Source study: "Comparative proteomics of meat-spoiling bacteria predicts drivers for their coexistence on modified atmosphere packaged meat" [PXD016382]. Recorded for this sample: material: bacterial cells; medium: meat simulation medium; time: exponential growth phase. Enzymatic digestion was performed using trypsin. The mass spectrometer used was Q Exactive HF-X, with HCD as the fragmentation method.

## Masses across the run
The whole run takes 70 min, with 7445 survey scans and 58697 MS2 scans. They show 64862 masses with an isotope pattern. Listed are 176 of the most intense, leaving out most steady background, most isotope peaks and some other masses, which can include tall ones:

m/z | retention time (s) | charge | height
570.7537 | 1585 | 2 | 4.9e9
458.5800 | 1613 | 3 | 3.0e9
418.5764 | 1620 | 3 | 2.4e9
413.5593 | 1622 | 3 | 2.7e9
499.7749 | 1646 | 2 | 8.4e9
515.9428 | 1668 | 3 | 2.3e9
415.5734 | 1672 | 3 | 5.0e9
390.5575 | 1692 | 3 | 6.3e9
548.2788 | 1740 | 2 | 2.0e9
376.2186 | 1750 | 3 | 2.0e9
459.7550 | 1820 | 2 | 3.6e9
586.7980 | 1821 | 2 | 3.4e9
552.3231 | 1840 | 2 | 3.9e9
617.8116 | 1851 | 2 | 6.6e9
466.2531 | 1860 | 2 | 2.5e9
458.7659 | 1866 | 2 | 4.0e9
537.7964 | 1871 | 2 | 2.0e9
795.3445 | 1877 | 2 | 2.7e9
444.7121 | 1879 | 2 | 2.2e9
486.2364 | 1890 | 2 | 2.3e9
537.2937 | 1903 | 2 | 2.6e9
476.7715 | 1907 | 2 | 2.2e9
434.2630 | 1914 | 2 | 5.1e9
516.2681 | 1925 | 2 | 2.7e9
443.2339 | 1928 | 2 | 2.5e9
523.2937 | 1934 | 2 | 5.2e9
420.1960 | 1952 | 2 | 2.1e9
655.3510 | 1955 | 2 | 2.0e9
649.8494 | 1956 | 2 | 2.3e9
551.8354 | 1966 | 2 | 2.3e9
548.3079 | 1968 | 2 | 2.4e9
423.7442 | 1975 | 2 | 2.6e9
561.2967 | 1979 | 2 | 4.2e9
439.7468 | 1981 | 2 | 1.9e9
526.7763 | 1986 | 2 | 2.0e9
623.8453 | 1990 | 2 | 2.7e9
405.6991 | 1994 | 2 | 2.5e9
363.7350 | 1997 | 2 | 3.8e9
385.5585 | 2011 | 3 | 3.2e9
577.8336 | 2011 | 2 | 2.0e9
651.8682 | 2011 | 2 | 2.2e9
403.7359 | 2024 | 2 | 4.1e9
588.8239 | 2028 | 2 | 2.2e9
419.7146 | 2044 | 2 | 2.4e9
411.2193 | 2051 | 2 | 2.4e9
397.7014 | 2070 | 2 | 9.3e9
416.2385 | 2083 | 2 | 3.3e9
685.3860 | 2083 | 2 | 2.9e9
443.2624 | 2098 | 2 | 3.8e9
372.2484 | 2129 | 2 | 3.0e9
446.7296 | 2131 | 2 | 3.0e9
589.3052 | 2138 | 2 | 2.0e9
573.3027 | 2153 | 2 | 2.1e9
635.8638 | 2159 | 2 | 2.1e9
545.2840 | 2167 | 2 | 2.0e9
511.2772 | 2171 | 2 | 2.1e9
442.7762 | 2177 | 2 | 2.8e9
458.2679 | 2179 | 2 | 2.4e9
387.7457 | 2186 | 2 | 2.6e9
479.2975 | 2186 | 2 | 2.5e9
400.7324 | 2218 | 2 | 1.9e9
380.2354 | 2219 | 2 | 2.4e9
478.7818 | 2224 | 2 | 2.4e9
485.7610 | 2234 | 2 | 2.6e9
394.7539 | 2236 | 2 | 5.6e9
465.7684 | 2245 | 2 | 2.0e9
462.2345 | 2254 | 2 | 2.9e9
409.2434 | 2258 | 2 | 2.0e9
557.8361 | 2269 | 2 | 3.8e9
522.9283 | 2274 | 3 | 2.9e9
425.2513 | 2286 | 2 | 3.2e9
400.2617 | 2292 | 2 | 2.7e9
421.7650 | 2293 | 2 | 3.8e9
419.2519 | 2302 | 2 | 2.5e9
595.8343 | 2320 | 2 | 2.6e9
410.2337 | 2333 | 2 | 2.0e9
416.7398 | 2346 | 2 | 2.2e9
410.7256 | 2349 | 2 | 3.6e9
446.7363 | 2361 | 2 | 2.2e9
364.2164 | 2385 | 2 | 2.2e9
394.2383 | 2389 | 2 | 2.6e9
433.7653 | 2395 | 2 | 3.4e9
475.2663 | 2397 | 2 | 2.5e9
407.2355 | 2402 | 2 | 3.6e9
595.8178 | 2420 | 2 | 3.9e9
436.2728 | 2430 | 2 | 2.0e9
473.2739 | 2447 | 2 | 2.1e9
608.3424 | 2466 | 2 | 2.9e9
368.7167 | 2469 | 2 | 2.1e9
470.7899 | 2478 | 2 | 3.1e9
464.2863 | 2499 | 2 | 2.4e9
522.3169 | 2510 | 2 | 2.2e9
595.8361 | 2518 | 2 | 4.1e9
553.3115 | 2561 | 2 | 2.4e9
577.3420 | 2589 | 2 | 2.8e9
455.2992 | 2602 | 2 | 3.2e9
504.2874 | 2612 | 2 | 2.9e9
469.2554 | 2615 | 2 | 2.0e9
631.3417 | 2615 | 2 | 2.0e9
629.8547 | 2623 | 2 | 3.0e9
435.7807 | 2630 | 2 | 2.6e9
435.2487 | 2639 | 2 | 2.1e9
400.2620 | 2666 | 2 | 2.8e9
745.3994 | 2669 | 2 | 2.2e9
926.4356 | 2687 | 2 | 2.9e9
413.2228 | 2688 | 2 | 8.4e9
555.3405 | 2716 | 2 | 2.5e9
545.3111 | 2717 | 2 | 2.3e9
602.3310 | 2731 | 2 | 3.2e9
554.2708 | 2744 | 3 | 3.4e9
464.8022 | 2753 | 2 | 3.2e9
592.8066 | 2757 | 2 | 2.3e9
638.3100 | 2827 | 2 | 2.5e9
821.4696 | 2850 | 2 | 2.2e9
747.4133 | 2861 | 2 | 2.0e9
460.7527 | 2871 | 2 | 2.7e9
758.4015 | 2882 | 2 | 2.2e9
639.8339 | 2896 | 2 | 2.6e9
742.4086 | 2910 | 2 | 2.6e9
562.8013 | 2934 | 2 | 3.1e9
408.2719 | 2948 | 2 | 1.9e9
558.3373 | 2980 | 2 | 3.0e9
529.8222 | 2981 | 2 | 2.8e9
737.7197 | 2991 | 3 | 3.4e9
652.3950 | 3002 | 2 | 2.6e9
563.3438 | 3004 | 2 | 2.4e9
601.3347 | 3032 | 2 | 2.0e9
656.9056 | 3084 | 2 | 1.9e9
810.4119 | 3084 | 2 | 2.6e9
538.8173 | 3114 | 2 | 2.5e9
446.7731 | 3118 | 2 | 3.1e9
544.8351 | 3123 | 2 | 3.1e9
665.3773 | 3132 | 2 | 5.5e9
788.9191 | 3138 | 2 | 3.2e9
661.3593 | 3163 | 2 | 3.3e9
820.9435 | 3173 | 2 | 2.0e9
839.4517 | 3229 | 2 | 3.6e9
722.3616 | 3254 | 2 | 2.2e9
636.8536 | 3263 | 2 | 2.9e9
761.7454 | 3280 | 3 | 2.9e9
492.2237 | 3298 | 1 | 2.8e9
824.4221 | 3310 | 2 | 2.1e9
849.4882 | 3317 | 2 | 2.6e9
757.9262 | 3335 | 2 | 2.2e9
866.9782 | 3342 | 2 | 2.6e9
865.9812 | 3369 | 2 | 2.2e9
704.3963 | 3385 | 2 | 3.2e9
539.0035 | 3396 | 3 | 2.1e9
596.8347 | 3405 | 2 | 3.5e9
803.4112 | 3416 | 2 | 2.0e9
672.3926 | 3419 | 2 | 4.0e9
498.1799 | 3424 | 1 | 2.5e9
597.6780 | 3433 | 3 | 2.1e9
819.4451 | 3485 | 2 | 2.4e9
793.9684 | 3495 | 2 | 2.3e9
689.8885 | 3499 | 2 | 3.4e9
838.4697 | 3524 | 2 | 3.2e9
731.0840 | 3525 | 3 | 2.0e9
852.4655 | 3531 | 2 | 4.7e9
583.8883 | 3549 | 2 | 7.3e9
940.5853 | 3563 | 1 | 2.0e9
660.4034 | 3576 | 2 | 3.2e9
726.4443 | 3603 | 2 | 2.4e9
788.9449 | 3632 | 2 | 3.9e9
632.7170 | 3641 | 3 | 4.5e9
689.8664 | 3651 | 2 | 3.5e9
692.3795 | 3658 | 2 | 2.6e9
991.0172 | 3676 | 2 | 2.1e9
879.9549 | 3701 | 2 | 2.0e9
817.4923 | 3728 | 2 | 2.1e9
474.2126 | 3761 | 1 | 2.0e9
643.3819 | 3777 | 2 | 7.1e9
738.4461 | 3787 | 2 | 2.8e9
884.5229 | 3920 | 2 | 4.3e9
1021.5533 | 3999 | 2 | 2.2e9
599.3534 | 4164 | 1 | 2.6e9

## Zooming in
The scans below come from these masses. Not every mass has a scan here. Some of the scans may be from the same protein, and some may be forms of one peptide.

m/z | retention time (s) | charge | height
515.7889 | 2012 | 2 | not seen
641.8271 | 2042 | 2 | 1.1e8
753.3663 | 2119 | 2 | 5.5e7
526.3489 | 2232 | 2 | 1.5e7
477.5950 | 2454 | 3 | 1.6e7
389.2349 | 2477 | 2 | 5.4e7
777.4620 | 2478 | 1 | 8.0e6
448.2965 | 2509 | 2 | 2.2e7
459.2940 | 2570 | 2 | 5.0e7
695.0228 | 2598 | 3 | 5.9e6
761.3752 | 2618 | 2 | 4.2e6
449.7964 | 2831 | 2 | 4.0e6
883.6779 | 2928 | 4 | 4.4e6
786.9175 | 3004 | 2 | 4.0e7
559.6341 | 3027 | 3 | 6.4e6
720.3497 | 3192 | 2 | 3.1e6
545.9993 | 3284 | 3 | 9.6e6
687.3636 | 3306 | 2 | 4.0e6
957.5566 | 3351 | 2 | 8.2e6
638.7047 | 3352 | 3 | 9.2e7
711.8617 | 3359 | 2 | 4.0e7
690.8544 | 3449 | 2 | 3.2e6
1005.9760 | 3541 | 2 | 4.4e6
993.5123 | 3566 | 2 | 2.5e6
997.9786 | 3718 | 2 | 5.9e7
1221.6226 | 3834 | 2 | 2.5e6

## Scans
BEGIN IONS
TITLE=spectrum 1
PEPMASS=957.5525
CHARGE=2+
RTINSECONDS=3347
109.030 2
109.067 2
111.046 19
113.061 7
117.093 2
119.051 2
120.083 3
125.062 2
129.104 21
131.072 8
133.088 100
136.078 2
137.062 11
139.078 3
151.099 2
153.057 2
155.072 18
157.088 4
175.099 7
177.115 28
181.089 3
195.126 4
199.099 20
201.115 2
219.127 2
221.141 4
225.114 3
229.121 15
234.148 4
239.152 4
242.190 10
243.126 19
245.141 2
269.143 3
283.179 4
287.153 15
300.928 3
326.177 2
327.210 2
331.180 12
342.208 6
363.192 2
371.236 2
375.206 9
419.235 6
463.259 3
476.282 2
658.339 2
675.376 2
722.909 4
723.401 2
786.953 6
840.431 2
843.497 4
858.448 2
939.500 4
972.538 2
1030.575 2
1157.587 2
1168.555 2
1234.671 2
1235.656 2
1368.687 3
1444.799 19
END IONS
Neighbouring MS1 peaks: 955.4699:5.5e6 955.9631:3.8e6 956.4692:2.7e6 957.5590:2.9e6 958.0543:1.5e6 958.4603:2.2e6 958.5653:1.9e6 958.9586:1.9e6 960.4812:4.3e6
Ions assigned:
234.148 y2
363.192 y3
476.282 y4
675.376 y6
1030.575 y10
1234.671 y12
1444.799 y14
722.909 y14++
786.953 y15++
843.497 y16++
229.121 b2
342.208 b3
129.104 y1-H2O
120.083 immonium F
Call: VEIKPLGFNAAVQALESK (prob. 90%)
From: Glutamine ABC transporter substrate-binding protein GlnH (BTBSAS_90038, A0A1D2L6T5)

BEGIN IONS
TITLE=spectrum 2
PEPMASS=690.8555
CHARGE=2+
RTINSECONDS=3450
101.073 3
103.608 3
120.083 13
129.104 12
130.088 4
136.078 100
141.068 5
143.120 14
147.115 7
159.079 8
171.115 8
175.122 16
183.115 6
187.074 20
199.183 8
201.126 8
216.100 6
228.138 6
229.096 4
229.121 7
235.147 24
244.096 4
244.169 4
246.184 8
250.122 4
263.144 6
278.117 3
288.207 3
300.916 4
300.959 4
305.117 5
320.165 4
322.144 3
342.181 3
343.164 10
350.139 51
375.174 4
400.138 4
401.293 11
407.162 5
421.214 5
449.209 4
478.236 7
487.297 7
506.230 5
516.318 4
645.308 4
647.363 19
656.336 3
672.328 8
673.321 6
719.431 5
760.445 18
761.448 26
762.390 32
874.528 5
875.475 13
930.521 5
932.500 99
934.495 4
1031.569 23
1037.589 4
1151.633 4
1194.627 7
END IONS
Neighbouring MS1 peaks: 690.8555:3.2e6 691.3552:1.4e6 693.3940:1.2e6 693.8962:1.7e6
Ions assigned:
175.122 y1
288.207 y2
401.293 y3
516.318 y4
647.363 y5
762.390 y6
875.475 y7
932.500 y8
1031.569 y9
1194.627 y10
187.074 b2
350.139 b3
449.209 b4
506.230 b5
159.079 a2
322.144 a3
421.214 a4
478.236 a5
143.120 GI-CO internal
171.115 GI internal
201.126 ID-CO internal
229.121 ID internal
235.147 YV-CO internal
263.144 YV internal
320.165 YVG internal
136.078 immonium Y
Call: GEYVGIDMDLLR (prob. 99%)
From: Glutamine ABC transporter substrate-binding protein GlnH (BTBSAS_90038, A0A1D2L6T5)

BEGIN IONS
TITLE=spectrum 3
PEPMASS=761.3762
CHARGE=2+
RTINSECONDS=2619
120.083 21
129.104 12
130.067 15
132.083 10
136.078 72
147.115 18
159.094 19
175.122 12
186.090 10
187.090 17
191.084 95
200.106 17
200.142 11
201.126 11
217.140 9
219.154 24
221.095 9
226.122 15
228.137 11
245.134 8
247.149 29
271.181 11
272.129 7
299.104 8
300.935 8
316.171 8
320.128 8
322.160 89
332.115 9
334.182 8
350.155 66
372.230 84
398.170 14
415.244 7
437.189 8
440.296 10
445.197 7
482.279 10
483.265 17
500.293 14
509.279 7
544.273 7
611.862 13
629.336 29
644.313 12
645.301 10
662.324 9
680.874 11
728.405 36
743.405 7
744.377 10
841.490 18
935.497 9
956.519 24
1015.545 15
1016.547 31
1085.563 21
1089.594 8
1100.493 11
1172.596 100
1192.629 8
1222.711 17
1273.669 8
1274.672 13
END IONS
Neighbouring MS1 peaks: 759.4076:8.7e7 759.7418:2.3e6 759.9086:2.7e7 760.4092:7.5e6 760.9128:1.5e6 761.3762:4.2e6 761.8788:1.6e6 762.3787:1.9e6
Ions assigned:
147.115 y1
372.230 y3
500.293 y4
629.336 y5
728.405 y6
841.490 y7
956.519 y8
1085.563 y9
1172.596 y10
350.155 b2
437.189 b3
129.104 y1-H2O
482.279 y4-H2O
483.265 y4-NH3
322.160 a2
226.122 QP internal
332.115 SED internal
445.197 SEDI internal
136.078 immonium Y
159.094 immonium W
Call: YWSEDIVEQPQK (prob. 99%)
From: o-succinylbenzoate synthase (menC, A0A291BYF5)

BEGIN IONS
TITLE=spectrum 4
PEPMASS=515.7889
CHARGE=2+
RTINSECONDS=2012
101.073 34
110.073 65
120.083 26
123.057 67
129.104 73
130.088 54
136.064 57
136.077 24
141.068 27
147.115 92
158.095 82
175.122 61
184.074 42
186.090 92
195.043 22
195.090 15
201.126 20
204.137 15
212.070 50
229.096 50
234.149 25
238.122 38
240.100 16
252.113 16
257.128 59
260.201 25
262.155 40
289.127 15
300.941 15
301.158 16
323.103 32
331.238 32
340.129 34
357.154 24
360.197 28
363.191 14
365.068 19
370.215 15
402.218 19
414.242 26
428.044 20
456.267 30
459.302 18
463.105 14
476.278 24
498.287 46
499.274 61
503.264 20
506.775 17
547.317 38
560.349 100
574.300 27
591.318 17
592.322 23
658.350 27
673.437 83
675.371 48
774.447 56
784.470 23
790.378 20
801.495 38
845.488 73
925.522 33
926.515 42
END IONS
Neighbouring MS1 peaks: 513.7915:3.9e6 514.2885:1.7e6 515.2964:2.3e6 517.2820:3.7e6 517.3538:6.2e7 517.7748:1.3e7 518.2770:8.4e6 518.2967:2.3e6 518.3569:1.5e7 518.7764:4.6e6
Compared with scan 1, this peptide measures about 883.53 Da lighter. Recurring here: that scan's y2, y3, y4 and y6.
Ions assigned:
147.115 y1
234.149 y2
363.191 y3
476.278 y4
547.317 y5
675.371 y6
774.447 y7
845.488 y8
186.090 b2
257.128 b3
129.104 y1-H2O
130.088 y1-NH3
658.350 y6-NH3
414.242 y8-H2O++
240.100 b3-NH3
158.095 a2
370.215 AAVQ internal
101.073 immonium Q
Call: NAAVQALESK (prob. 99%)
From: Glutamine ABC transporter substrate-binding protein GlnH (BTBSAS_90038, A0A1D2L6T5)

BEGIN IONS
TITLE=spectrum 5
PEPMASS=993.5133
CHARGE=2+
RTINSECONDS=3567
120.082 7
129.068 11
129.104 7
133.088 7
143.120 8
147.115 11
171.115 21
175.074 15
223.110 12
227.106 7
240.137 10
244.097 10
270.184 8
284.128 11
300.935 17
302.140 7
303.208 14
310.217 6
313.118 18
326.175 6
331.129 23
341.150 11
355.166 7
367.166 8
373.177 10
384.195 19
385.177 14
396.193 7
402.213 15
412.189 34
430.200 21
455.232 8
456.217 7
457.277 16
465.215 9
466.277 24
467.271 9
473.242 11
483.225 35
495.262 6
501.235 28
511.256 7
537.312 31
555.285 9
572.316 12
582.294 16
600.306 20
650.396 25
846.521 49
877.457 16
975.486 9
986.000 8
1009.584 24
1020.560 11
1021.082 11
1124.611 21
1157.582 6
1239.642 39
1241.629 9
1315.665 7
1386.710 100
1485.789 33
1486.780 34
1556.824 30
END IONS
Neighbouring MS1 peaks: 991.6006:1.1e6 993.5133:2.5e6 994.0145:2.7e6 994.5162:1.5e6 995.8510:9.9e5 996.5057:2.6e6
Ions assigned:
147.115 y1
303.208 y3
466.277 y4
537.312 y5
650.396 y6
846.521 y8
1009.584 y9
1124.611 y10
1239.642 y11
1386.710 y12
1485.789 y13
1556.824 y14
129.068 b2
244.097 b3
331.129 b4
430.200 b5
501.235 b6
600.306 b7
129.104 y1-H2O
313.118 b4-H2O
412.189 b5-H2O
483.225 b6-H2O
582.294 b7-H2O
473.242 a6
572.316 a7
143.120 VA-CO internal
171.115 VA internal
270.184 VAV internal
284.128 N[Deamidated]SV-H2O internal
302.140 N[Deamidated]SV internal
310.217 PVL internal
373.177 N[Deamidated]SVA internal
120.082 immonium F
1486.780 y13 isotope
Call: AGN[Deamidated]SVAVFDDYPVLAYGVK (prob. 98%)
From: Glutamine ABC transporter substrate-binding protein GlnH (BTBSAS_90038, A0A1D2L6T5)

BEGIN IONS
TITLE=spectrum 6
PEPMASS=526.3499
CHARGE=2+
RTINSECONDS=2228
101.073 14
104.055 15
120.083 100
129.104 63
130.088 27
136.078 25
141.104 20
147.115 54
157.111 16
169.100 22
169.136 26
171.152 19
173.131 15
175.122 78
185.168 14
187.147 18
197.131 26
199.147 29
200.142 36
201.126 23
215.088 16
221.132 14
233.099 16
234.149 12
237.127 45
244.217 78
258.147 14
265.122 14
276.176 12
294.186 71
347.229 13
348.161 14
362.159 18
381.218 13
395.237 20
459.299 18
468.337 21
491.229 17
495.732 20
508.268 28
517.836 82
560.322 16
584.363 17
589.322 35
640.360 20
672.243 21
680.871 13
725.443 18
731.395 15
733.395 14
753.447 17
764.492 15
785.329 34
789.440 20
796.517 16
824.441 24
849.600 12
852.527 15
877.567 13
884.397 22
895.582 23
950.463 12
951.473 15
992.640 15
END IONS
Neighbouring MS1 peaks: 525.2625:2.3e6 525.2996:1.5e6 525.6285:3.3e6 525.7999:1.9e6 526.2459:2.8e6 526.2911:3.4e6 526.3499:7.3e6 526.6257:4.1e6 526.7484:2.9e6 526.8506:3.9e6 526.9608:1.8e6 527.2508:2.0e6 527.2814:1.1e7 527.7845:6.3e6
Ions assigned:
175.122 y1
584.363 y5
796.517 y7
895.582 y8
468.337 b4
347.229 b6++
764.492 b7
877.567 b8
157.111 y1-H2O
517.836 precursor-NH3++
101.073 immonium Q
Call: RVVIPQAIR (prob. 99%)
From: Glutamine ABC transporter substrate-binding protein GlnH (BTBSAS_90038, A0A1D2L6T5)

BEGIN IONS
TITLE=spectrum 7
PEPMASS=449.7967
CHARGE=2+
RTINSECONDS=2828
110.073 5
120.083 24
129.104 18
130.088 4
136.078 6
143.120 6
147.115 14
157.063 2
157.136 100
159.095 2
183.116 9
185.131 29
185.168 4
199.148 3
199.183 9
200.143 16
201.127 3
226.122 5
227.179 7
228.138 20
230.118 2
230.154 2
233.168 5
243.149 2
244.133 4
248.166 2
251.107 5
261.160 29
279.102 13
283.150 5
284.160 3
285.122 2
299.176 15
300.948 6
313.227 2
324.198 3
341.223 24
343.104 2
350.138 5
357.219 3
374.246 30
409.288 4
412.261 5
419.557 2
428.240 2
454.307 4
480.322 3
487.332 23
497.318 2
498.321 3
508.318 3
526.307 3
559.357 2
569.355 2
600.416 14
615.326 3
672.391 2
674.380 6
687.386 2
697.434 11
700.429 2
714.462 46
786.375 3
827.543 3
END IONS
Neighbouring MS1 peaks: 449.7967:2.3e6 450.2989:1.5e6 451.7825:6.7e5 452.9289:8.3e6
Ions assigned:
147.115 y1
261.160 y2
374.246 y3
487.332 y4
600.416 y5
714.462 y6
827.543 y7
185.131 b2
299.176 b3
412.261 b4
129.104 y1-H2O
130.088 y1-NH3
243.149 y2-H2O
244.133 y2-NH3
357.219 y3-NH3
697.434 y6-NH3
508.318 b5-NH3
157.136 a2
199.183 LI-CO internal
200.143 LN-CO internal
227.179 LI internal
228.138 LN internal
341.223 LNL internal
454.307 LNLI internal
Call: ALNLILNK (prob. 99%)
From: o-succinylbenzoate synthase (menC, A0A291BYF5)

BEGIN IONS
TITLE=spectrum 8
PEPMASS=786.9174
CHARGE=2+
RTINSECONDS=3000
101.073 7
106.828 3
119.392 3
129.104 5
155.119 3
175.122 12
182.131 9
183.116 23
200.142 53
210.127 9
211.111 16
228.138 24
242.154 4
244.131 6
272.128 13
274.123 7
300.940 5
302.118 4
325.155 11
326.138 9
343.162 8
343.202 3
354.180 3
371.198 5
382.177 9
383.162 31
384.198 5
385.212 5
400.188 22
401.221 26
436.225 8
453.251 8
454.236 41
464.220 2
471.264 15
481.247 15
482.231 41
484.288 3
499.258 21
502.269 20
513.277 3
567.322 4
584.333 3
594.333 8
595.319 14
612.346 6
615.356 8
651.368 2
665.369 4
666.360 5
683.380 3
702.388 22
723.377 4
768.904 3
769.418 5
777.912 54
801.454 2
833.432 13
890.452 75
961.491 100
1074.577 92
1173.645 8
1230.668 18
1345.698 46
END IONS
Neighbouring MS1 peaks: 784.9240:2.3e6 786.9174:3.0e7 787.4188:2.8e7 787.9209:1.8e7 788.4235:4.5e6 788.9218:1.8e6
Ions assigned:
175.122 y1
401.221 y3
502.269 y4
615.356 y5
702.388 y6
833.432 y7
890.452 y8
961.491 y9
481.247 y9++
1074.577 y10
1173.645 y11
1230.668 y12
1345.698 y13
228.138 b2
343.162 b3
400.188 b4
499.258 b5
612.346 b6
683.380 b7
384.198 y3-NH3
210.127 b2-H2O
211.111 b2-NH3
325.155 b3-H2O
326.138 b3-NH3
382.177 b4-H2O
383.162 b4-NH3
482.231 b5-NH3
594.333 b6-H2O
595.319 b6-NH3
665.369 b7-H2O
666.360 b7-NH3
723.377 b8-NH3
101.073 a1
200.142 a2
471.264 a5
777.912 precursor-H2O++
242.154 IAG internal
272.128 VDG internal
371.198 VDGV internal
385.212 DGVI internal
Call: QVDGVIAGMSITPER (prob. 99%)
From: Glutamine ABC transporter substrate-binding protein GlnH (BTBSAS_90038, A0A1D2L6T5)

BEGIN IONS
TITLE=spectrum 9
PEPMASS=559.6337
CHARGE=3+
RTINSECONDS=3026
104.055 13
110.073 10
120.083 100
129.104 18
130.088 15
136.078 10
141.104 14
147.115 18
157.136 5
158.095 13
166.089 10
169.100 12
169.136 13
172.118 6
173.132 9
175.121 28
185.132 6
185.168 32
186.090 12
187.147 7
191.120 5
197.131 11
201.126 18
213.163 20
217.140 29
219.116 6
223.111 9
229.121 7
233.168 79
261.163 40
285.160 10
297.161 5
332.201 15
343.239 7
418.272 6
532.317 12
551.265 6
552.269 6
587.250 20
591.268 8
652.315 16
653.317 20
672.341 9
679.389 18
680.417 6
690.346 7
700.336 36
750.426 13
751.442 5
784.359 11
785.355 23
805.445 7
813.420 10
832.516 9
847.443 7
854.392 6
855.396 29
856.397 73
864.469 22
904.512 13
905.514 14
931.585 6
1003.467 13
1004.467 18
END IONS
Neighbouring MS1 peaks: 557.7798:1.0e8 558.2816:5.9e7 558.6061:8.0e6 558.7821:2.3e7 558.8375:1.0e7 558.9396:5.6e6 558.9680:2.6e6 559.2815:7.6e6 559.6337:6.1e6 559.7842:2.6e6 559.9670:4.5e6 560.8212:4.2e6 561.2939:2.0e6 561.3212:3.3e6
Ions assigned:
147.115 y1
418.272 y4
532.317 y5
679.389 y6
750.426 y7
864.469 y8
587.250 b5
700.336 b6
813.420 b7
129.104 y1-H2O
130.088 y1-NH3
201.126 y4-NH3++
847.443 y8-NH3
672.341 a6
120.083 immonium F
Call: ERN[Deamidated]GELLNAFNTGLK (prob. 95%)
From: Glutamine ABC transporter substrate-binding protein GlnH (BTBSAS_90038, A0A1D2L6T5)

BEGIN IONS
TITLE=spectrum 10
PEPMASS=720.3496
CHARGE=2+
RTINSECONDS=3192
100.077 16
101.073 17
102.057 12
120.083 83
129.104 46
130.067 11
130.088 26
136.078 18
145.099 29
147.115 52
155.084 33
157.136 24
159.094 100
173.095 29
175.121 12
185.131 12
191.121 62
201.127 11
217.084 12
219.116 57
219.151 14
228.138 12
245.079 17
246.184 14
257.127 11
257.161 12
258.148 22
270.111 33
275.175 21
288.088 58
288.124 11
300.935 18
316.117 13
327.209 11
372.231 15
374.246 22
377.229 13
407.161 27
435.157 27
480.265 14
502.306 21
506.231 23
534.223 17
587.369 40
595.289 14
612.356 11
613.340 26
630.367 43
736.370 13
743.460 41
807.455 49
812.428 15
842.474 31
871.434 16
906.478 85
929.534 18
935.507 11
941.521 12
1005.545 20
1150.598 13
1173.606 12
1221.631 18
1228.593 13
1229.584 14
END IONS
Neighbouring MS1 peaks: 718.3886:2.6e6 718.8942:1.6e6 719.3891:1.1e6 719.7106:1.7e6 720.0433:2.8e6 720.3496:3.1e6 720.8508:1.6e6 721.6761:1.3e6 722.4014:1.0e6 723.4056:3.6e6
Ions assigned:
147.115 y1
246.184 y2
736.370 y6
906.478 y8
1005.545 y9
288.088 b3
435.157 b4
534.223 b5
129.104 y1-H2O
130.088 y1-NH3
842.474 y8-CH4SO
1229.584 b12-CH4SO
407.161 a4
506.231 a5
120.083 immonium F
Call: N[Deamidated]GDFVGIDM[Oxidation]DIVK (prob. 75%); alternatively anything else (prob. 25%)
From: Glutamine ABC transporter substrate-binding protein GlnH (BTBSAS_90038, A0A1D2L6T5), if the peptide is right

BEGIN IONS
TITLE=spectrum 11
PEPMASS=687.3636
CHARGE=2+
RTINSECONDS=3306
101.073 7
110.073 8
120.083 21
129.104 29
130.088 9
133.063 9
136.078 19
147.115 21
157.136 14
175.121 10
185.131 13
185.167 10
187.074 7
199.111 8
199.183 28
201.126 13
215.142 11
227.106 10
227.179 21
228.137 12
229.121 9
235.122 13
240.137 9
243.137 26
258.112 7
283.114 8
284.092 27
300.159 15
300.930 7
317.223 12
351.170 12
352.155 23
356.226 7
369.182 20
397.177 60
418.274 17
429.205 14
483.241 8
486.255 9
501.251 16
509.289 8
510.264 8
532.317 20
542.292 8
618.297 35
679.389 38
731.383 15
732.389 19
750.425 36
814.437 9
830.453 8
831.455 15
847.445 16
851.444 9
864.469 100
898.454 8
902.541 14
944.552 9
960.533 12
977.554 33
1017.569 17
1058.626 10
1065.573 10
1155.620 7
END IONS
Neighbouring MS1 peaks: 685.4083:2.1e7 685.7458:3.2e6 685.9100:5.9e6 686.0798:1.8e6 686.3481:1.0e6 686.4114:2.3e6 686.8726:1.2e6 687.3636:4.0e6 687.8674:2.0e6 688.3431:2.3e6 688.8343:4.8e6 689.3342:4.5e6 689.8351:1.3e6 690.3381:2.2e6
Against scan 9, this peptide measures about 303.17 Da lighter. Shared peaks include that scan's y1, y4, y5, y6, y7 and y8. Moved by the same mass: that scan's b5 to 284.092 (b3 here), b6 to 397.177 (b4 here), b7 to 510.264 (b5 here).
Ions assigned:
147.115 y1
317.223 y3
418.274 y4
532.317 y5
679.389 y6
750.425 y7
864.469 y8
977.554 y9
284.092 b3
397.177 b4
510.264 b5
129.104 y1-H2O
130.088 y1-NH3
847.445 y8-NH3
960.533 y9-NH3
369.182 a4
187.074 GE internal
199.183 LL-CO internal
215.142 EL-CO internal
227.179 LL internal
228.137 LN internal
243.137 EL internal
300.159 GEL internal
356.226 ELL internal
120.083 immonium F
Call: N[Ammonia-loss]GELLNAFNTGLK (prob. 70%); alternatively anything else (prob. 30%)
From: Glutamine ABC transporter substrate-binding protein GlnH (BTBSAS_90038, A0A1D2L6T5), if the peptide is right

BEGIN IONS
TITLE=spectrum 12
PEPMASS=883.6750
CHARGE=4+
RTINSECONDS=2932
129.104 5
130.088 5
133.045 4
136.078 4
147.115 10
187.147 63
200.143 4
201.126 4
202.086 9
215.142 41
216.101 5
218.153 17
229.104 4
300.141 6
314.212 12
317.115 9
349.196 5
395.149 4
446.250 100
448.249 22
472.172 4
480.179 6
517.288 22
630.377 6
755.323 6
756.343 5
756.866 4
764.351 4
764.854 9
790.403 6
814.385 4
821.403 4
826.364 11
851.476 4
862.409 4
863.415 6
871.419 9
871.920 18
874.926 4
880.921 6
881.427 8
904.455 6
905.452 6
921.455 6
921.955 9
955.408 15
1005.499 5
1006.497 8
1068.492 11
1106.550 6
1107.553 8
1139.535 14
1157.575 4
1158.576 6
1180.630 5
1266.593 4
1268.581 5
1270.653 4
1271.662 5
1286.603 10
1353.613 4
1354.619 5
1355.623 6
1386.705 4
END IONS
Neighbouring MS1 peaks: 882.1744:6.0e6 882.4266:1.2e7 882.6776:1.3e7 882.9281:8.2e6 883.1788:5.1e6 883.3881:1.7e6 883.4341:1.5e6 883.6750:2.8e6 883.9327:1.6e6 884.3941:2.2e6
Ions assigned: no assignments
Call: unidentified

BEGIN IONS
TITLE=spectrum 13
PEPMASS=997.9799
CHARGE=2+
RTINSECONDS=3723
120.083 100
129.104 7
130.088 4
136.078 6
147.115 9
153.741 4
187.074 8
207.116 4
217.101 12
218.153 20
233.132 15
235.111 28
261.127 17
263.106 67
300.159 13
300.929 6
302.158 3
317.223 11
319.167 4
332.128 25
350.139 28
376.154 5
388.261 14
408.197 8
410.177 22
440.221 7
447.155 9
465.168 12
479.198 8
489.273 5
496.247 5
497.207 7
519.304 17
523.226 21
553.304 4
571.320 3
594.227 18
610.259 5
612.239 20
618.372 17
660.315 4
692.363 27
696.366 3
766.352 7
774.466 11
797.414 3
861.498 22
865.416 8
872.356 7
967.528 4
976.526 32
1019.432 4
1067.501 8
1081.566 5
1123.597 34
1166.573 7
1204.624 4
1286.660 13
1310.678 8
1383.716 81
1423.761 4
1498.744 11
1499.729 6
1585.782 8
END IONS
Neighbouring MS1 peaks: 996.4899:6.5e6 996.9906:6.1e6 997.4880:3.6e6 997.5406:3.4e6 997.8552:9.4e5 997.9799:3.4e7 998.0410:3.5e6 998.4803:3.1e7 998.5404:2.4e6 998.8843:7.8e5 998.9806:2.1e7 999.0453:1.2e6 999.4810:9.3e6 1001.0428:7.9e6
Ions assigned:
147.115 y1
218.153 y2
317.223 y3
388.261 y4
519.304 y5
618.372 y6
774.466 y8
861.498 y9
976.526 y10
1123.597 y11
1286.660 y12
1383.716 y13
692.363 y13++
1498.744 y14
1585.782 y15
263.106 b2
410.177 b3
497.207 b4
612.239 b5
872.356 b7
1019.432 b8
129.104 y1-H2O
130.088 y1-NH3
479.198 b4-H2O
594.227 b5-H2O
235.111 a2
233.132 PY-CO internal
261.127 PY internal
302.158 VMA internal
332.128 DFS-H2O internal
350.139 DFS internal
376.154 DPY internal
408.197 PYF internal
465.168 DFSD internal
523.226 DPYF internal
610.259 PYFDS internal
120.083 immonium F
136.078 immonium Y
Call: FDFSDPYFDSGVVMAVAK (prob. 99%)
From: Glutamine ABC transporter substrate-binding protein GlnH (BTBSAS_90038, A0A1D2L6T5)
Further peaks fit a co-eluting peptide: DALLSALTQNGITSIDAYK (2+), giving b2 187.074, b3 300.159, y4 496.247, b6 571.320, y6 696.366, y7 797.414, y9 967.528, y10 1081.566, y12 1310.678, y13 1423.761

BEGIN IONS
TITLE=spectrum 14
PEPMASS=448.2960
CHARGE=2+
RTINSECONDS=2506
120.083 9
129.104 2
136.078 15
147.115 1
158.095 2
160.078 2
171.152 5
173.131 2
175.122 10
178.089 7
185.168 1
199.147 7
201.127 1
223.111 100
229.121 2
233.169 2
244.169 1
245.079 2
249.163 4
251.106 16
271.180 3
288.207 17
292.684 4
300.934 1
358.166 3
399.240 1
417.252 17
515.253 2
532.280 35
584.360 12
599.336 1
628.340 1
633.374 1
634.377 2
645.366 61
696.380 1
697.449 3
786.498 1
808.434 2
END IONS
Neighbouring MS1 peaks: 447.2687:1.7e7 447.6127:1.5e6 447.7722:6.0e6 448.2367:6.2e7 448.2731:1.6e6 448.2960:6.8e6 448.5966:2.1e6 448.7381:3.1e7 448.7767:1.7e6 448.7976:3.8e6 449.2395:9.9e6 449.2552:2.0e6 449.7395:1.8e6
Ions assigned:
175.122 y1
288.207 y2
584.360 y5
292.684 y5++
697.449 y6
199.147 b2
158.095 y1-NH3
271.180 y2-NH3
171.152 a2
Call: VVIPQAIR (prob. 95%)
From: Glutamine ABC transporter substrate-binding protein GlnH (BTBSAS_90038, A0A1D2L6T5)

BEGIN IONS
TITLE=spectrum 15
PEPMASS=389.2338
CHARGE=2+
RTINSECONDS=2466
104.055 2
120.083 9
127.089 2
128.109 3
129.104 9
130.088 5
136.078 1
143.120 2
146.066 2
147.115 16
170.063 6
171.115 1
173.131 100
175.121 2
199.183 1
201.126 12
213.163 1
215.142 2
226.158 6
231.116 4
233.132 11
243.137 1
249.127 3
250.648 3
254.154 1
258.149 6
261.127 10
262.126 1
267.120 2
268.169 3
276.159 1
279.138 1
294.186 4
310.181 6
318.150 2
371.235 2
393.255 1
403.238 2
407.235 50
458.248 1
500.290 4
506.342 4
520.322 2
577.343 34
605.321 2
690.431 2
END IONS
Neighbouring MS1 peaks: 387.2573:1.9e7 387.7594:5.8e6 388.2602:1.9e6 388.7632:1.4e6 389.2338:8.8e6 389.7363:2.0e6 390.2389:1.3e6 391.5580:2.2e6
Ions assigned:
147.115 y1
310.181 y2
407.235 y3
520.322 y4
577.343 y5
690.431 y6
201.126 b2
258.149 b3
371.235 b4
129.104 y1-H2O
130.088 y1-NH3
173.131 a2
143.120 LG-CO internal
171.115 LG internal
233.132 PY-CO internal
261.127 PY internal
268.169 GLP internal
136.078 immonium Y
Call: SLGLPYK (prob. 99%)
From: Glutamine ABC transporter substrate-binding protein GlnH (BTBSAS_90038, A0A1D2L6T5)

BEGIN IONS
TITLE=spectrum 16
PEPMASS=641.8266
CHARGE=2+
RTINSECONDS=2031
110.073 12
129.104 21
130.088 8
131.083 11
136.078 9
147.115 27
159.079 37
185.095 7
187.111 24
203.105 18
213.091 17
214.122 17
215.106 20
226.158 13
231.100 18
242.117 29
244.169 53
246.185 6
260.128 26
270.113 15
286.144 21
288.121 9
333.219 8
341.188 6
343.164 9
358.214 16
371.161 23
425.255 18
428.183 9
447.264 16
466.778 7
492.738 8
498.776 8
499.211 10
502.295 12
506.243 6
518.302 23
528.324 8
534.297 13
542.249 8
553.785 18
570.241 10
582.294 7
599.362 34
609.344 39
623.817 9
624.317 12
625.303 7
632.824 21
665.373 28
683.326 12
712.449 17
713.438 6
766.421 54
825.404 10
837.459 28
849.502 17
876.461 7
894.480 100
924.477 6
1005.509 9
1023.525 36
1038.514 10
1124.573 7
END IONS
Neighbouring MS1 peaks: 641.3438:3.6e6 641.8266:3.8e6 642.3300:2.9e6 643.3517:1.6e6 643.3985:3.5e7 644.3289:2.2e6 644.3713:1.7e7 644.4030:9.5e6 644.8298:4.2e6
Ions assigned:
147.115 y1
246.185 y2
333.219 y3
447.264 y4
518.302 y5
665.373 y6
766.421 y7
837.459 y8
894.480 y9
1023.525 y10
1124.573 y11
159.079 b2
260.128 b3
129.104 y1-H2O
130.088 y1-NH3
1005.509 y10-H2O
553.785 y11-H2O++
582.294 y12-H2O++
242.117 b3-H2O
371.161 b4-H2O
428.183 b5-H2O
131.083 a2
632.824 precursor-H2O++
187.111 SV internal
203.105 TE-CO internal
213.091 TE-H2O internal
231.100 TE internal
270.113 GTE-H2O internal
288.121 GTE internal
Call: TGTEGATFANSVK (prob. 99%)
From: Glutamine ABC transporter substrate-binding protein GlnH (BTBSAS_90038, A0A1D2L6T5)
Further peaks fit a co-eluting peptide: DVAM[Oxidation]HIAAVNPK (2+), giving b2 215.106, y2 244.169, b3 286.144, y3 358.214, y5 528.324, b5 570.241, y6 599.362, b6 683.326, y7 712.449, b8 825.404, y8 849.502, b9 924.477, b10 1038.514

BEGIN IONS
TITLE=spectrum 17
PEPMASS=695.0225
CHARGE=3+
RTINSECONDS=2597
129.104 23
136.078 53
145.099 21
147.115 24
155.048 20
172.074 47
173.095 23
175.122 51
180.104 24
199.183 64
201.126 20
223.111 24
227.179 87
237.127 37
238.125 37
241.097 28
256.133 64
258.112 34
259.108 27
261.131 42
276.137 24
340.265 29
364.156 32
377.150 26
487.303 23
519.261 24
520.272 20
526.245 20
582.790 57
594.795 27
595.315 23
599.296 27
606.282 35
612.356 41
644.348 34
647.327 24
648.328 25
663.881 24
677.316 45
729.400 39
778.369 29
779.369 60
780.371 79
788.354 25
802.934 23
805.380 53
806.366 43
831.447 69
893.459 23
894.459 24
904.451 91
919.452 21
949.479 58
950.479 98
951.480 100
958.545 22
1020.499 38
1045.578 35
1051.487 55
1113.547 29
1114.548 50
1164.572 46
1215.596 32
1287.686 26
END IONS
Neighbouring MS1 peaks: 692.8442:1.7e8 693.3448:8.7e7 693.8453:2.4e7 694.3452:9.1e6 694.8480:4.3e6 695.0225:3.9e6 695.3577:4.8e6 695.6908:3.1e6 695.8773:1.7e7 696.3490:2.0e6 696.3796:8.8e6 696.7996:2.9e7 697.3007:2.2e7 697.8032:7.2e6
Ions assigned:
175.122 y1
958.545 y8
1045.578 y9
1287.686 y11
644.348 y11++
729.400 y13++
802.934 y14++
831.447 y15++
172.074 b2
259.108 b3
155.048 b2-NH3
241.097 b3-H2O
778.369 b8-H2O
276.137 GFA internal
136.078 immonium Y
Call: GNSYGFAVNQSGNEELLKR (prob. 99%)
From: Glutamine ABC transporter substrate-binding protein GlnH (BTBSAS_90038, A0A1D2L6T5)
Further peaks fit a co-eluting peptide: ILLM[Oxidation]VQAGDATDK (2+), giving y1 147.115, b2 227.179, b3 340.265, b4 487.303, y6 606.282, y7 677.316, y8 805.380, y9 904.451, y10 1051.487, y11 1164.572

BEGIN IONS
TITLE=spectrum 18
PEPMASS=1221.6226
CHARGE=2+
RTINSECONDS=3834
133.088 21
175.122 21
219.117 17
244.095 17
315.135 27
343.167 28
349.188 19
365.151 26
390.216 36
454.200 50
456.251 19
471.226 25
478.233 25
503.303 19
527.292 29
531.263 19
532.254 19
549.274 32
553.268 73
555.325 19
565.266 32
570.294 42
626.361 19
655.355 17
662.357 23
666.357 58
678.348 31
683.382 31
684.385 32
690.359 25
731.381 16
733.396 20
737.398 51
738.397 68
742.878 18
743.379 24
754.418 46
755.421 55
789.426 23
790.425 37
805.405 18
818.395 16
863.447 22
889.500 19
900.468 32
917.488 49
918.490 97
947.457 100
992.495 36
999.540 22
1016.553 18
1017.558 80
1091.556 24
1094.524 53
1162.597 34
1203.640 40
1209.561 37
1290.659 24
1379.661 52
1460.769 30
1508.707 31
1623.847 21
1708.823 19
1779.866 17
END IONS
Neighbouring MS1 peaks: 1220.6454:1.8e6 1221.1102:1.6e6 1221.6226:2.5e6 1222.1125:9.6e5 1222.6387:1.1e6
Ions assigned:
175.122 y1
349.188 y3
565.266 y5
678.348 y6
947.457 y9
1094.524 y10
1209.561 y11
1379.661 y13
1508.707 y14
1708.823 y16
1779.866 y17
365.151 b3
478.233 b4
549.274 b5
662.357 b6
733.396 b7
531.263 b5-H2O
Call: SYNLALASLEGLDFPGDISESSR via the M+1 peak (prob. 99%)
From: o-succinylbenzoate synthase (menC, A0A291BYF5)

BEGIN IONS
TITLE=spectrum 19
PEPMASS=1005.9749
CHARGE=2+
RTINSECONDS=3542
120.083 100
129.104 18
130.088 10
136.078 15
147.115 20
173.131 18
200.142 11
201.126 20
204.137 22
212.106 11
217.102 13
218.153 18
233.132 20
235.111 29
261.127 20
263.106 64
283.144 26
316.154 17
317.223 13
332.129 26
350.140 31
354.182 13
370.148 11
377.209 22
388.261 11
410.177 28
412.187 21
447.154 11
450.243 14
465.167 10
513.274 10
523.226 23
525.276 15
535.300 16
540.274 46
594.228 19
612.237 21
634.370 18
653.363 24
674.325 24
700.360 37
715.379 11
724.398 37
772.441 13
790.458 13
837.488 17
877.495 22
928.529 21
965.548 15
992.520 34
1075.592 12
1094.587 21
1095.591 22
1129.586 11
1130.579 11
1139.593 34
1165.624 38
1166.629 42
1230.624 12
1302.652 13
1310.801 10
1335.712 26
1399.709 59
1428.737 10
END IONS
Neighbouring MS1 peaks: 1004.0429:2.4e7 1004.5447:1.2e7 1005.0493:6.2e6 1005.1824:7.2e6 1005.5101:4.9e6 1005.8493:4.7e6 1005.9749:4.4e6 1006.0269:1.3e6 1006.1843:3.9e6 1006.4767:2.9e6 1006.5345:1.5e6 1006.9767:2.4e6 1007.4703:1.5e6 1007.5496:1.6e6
Relative to scan 13, this peptide measures about 15.99 Da heavier. Shared peaks include scan 13's b2, b3, b5, y1, y2, y3 and y4. Shifted by that mass: scan 13's y5 to 535.300, y6 to 634.370, y8 to 790.458, y9 to 877.495, y10 to 992.520.
Ions assigned:
147.115 y1
218.153 y2
317.223 y3
388.261 y4
535.300 y5
634.370 y6
790.458 y8
877.495 y9
992.520 y10
1139.593 y11
1302.652 y12
1399.709 y13
700.360 y13++
263.106 b2
410.177 b3
612.237 b5
129.104 y1-H2O
130.088 y1-NH3
200.142 y2-H2O
201.126 y2-NH3
928.529 y10-CH4SO
1075.592 y11-CH4SO
1335.712 y13-CH4SO
594.228 b5-H2O
235.111 a2
233.132 PY-CO internal
261.127 PY internal
332.129 DFS-H2O internal
350.140 DFS internal
465.167 DFSD internal
523.226 DPYF internal
120.083 immonium F
136.078 immonium Y
Call: FDFSDPYFDSGVVM[Oxidation]AVAK (prob. 99%)
From: Glutamine ABC transporter substrate-binding protein GlnH (BTBSAS_90038, A0A1D2L6T5)

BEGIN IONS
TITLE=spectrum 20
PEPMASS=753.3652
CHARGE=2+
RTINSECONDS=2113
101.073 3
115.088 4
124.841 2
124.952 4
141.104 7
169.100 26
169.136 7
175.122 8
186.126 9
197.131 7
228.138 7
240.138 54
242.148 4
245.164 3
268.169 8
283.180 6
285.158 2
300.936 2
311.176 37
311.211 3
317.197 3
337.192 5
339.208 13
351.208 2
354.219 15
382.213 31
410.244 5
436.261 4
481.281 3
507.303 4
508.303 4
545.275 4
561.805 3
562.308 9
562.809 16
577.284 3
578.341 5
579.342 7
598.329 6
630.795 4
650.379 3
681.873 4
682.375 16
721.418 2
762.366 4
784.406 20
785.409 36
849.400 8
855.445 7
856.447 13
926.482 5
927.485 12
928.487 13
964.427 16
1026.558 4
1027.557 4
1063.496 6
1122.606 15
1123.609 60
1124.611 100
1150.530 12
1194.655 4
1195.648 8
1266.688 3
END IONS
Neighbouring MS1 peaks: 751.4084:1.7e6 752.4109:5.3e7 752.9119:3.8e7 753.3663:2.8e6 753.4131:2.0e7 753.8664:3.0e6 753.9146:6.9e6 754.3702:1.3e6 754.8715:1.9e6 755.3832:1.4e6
Ions assigned:
175.122 y1
317.197 y3
577.284 y5
762.366 y7
849.400 y8
964.427 y9
1063.496 y10
1150.530 y11
228.138 b3
630.795 y12-H2O++
101.073 immonium Q
Call: GGIQSVDSGQMEAAR (prob. 90%)
From: Glutamine ABC transporter substrate-binding protein GlnH (BTBSAS_90038, A0A1D2L6T5)
Further peaks fit a co-eluting peptide: AAPAAPVAAPAAPTGDR (2+), giving b3 240.138, b4 311.176, b5 382.213, y5 545.275, b7 578.341, y8 784.406, y9 855.445, y10 926.482, y12 1122.606

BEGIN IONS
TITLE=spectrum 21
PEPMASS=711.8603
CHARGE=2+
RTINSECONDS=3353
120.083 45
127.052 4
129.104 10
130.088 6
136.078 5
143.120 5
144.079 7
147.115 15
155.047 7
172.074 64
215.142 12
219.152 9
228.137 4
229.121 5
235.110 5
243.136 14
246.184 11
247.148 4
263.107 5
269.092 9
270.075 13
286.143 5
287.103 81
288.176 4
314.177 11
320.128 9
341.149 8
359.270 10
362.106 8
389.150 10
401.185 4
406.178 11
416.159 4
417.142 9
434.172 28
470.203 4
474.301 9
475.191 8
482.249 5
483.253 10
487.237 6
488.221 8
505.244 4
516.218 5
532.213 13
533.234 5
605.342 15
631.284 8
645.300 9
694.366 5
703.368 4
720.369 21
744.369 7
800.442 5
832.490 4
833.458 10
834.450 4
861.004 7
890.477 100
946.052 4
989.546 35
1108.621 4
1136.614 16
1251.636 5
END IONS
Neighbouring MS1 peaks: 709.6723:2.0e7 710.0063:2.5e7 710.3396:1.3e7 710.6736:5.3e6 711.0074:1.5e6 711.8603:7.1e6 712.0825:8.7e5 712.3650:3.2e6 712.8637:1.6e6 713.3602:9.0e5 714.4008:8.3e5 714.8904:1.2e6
Ions assigned:
147.115 y1
246.184 y2
359.270 y3
474.301 y4
605.342 y5
720.369 y6
833.458 y7
890.477 y8
989.546 y9
1136.614 y10
1251.636 y11
172.074 b2
287.103 b3
434.172 b4
129.104 y1-H2O
130.088 y1-NH3
155.047 b2-NH3
269.092 b3-H2O
270.075 b3-NH3
416.159 b4-H2O
417.142 b4-NH3
516.218 b5-NH3
144.079 a2
406.178 a4
219.152 FV-CO internal
229.121 ID internal
235.110 DF-CO internal
247.148 FV internal
263.107 DF internal
286.143 GID internal
320.128 GDF internal
362.106 DMD internal
475.191 IDMD internal
120.083 immonium F
Call: NGDFVGIDMDIVK (prob. 99%)
From: Glutamine ABC transporter substrate-binding protein GlnH (BTBSAS_90038, A0A1D2L6T5)

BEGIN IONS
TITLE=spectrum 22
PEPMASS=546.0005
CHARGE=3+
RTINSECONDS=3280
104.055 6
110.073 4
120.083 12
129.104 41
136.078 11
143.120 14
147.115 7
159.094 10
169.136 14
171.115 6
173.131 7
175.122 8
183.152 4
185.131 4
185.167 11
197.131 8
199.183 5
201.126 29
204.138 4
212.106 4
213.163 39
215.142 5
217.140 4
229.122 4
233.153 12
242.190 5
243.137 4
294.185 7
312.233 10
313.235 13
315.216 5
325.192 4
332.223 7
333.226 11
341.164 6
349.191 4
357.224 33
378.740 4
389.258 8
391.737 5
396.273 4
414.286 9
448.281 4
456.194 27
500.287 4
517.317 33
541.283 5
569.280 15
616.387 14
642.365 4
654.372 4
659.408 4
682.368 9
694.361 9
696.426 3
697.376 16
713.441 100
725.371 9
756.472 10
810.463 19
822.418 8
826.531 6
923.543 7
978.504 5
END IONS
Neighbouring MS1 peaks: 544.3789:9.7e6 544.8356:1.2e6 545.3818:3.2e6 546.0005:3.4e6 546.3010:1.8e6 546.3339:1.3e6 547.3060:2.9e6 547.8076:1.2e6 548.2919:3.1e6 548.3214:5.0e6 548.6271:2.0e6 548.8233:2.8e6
Ions assigned:
175.122 y1
389.258 y3
517.317 y4
616.387 y5
713.441 y6
357.224 y6++
826.531 y7
242.190 b2
697.376 b6
349.191 b6++
810.463 b7
923.543 b8
500.287 y4-NH3
325.192 PVQ internal
341.164 PGW internal
456.194 PGWD internal
569.280 PGWDI internal
682.368 PGWDIL internal
159.094 immonium W
Call: IKPGWDILPVQTIR (prob. 99%)
From: o-succinylbenzoate synthase (menC, A0A291BYF5)

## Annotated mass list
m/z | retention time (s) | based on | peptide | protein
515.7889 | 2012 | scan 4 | NAAVQALESK | Glutamine ABC transporter substrate-binding protein GlnH (A0A1D2L6T5)
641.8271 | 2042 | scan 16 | TGTEGATFANSVK | Glutamine ABC transporter substrate-binding protein GlnH (A0A1D2L6T5)
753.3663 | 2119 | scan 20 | GGIQSVDSGQMEAAR | Glutamine ABC transporter substrate-binding protein GlnH (A0A1D2L6T5)
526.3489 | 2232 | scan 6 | RVVIPQAIR | Glutamine ABC transporter substrate-binding protein GlnH (A0A1D2L6T5)
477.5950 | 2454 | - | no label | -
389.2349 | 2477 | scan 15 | SLGLPYK | Glutamine ABC transporter substrate-binding protein GlnH (A0A1D2L6T5)
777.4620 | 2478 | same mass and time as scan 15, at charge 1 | SLGLPYK | Glutamine ABC transporter substrate-binding protein GlnH (A0A1D2L6T5)
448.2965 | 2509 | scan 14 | VVIPQAIR | Glutamine ABC transporter substrate-binding protein GlnH (A0A1D2L6T5)
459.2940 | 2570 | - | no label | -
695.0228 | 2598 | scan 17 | GNSYGFAVNQSGNEELLKR | Glutamine ABC transporter substrate-binding protein GlnH (A0A1D2L6T5)
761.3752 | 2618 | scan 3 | YWSEDIVEQPQK | menC
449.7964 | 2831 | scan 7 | ALNLILNK | menC
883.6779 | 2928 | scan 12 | no label | -
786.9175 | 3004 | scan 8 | QVDGVIAGMSITPER | Glutamine ABC transporter substrate-binding protein GlnH (A0A1D2L6T5)
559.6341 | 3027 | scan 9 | ERN[Deamidated]GELLNAFNTGLK | Glutamine ABC transporter substrate-binding protein GlnH (A0A1D2L6T5)
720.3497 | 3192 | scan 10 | N[Deamidated]GDFVGIDM[Oxidation]DIVK (uncertain) | Glutamine ABC transporter substrate-binding protein GlnH (A0A1D2L6T5), if the peptide is right
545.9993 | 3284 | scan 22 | IKPGWDILPVQTIR | menC
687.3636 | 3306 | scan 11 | N[Ammonia-loss]GELLNAFNTGLK (uncertain) | Glutamine ABC transporter substrate-binding protein GlnH (A0A1D2L6T5), if the peptide is right
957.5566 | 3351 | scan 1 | VEIKPLGFNAAVQALESK | Glutamine ABC transporter substrate-binding protein GlnH (A0A1D2L6T5)
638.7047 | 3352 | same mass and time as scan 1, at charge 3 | VEIKPLGFNAAVQALESK | Glutamine ABC transporter substrate-binding protein GlnH (A0A1D2L6T5)
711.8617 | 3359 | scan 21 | NGDFVGIDMDIVK | Glutamine ABC transporter substrate-binding protein GlnH (A0A1D2L6T5)
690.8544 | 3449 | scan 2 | GEYVGIDMDLLR | Glutamine ABC transporter substrate-binding protein GlnH (A0A1D2L6T5)
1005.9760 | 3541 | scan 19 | FDFSDPYFDSGVVM[Oxidation]AVAK | Glutamine ABC transporter substrate-binding protein GlnH (A0A1D2L6T5)
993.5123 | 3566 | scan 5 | AGN[Deamidated]SVAVFDDYPVLAYGVK | Glutamine ABC transporter substrate-binding protein GlnH (A0A1D2L6T5)
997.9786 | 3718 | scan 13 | FDFSDPYFDSGVVMAVAK | Glutamine ABC transporter substrate-binding protein GlnH (A0A1D2L6T5)
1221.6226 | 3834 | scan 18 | SYNLALASLEGLDFPGDISESSR via the M+1 peak | menC

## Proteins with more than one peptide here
- Scans 1, 2, 4, 5, 6, 8, 9, 13, 14, 15, 16, 17, 19, 20 and 21: 14 peptides of Glutamine ABC transporter substrate-binding protein GlnH (BTBSAS_90038, A0A1D2L6T5). These scans cover residues 52-63, 73-105, 212-230, 287-299, 345-362, 382-394, 416-434, 458-472, 608-629 and 634-642 of its 720 residues. Scans 10 and 11 may belong here too.
- Scans 3, 7, 18 and 22: 4 peptides of o-succinylbenzoate synthase (menC, A0A291BYF5). These scans cover residues 87-94, 165-178 and 300-334 of its 368 residues.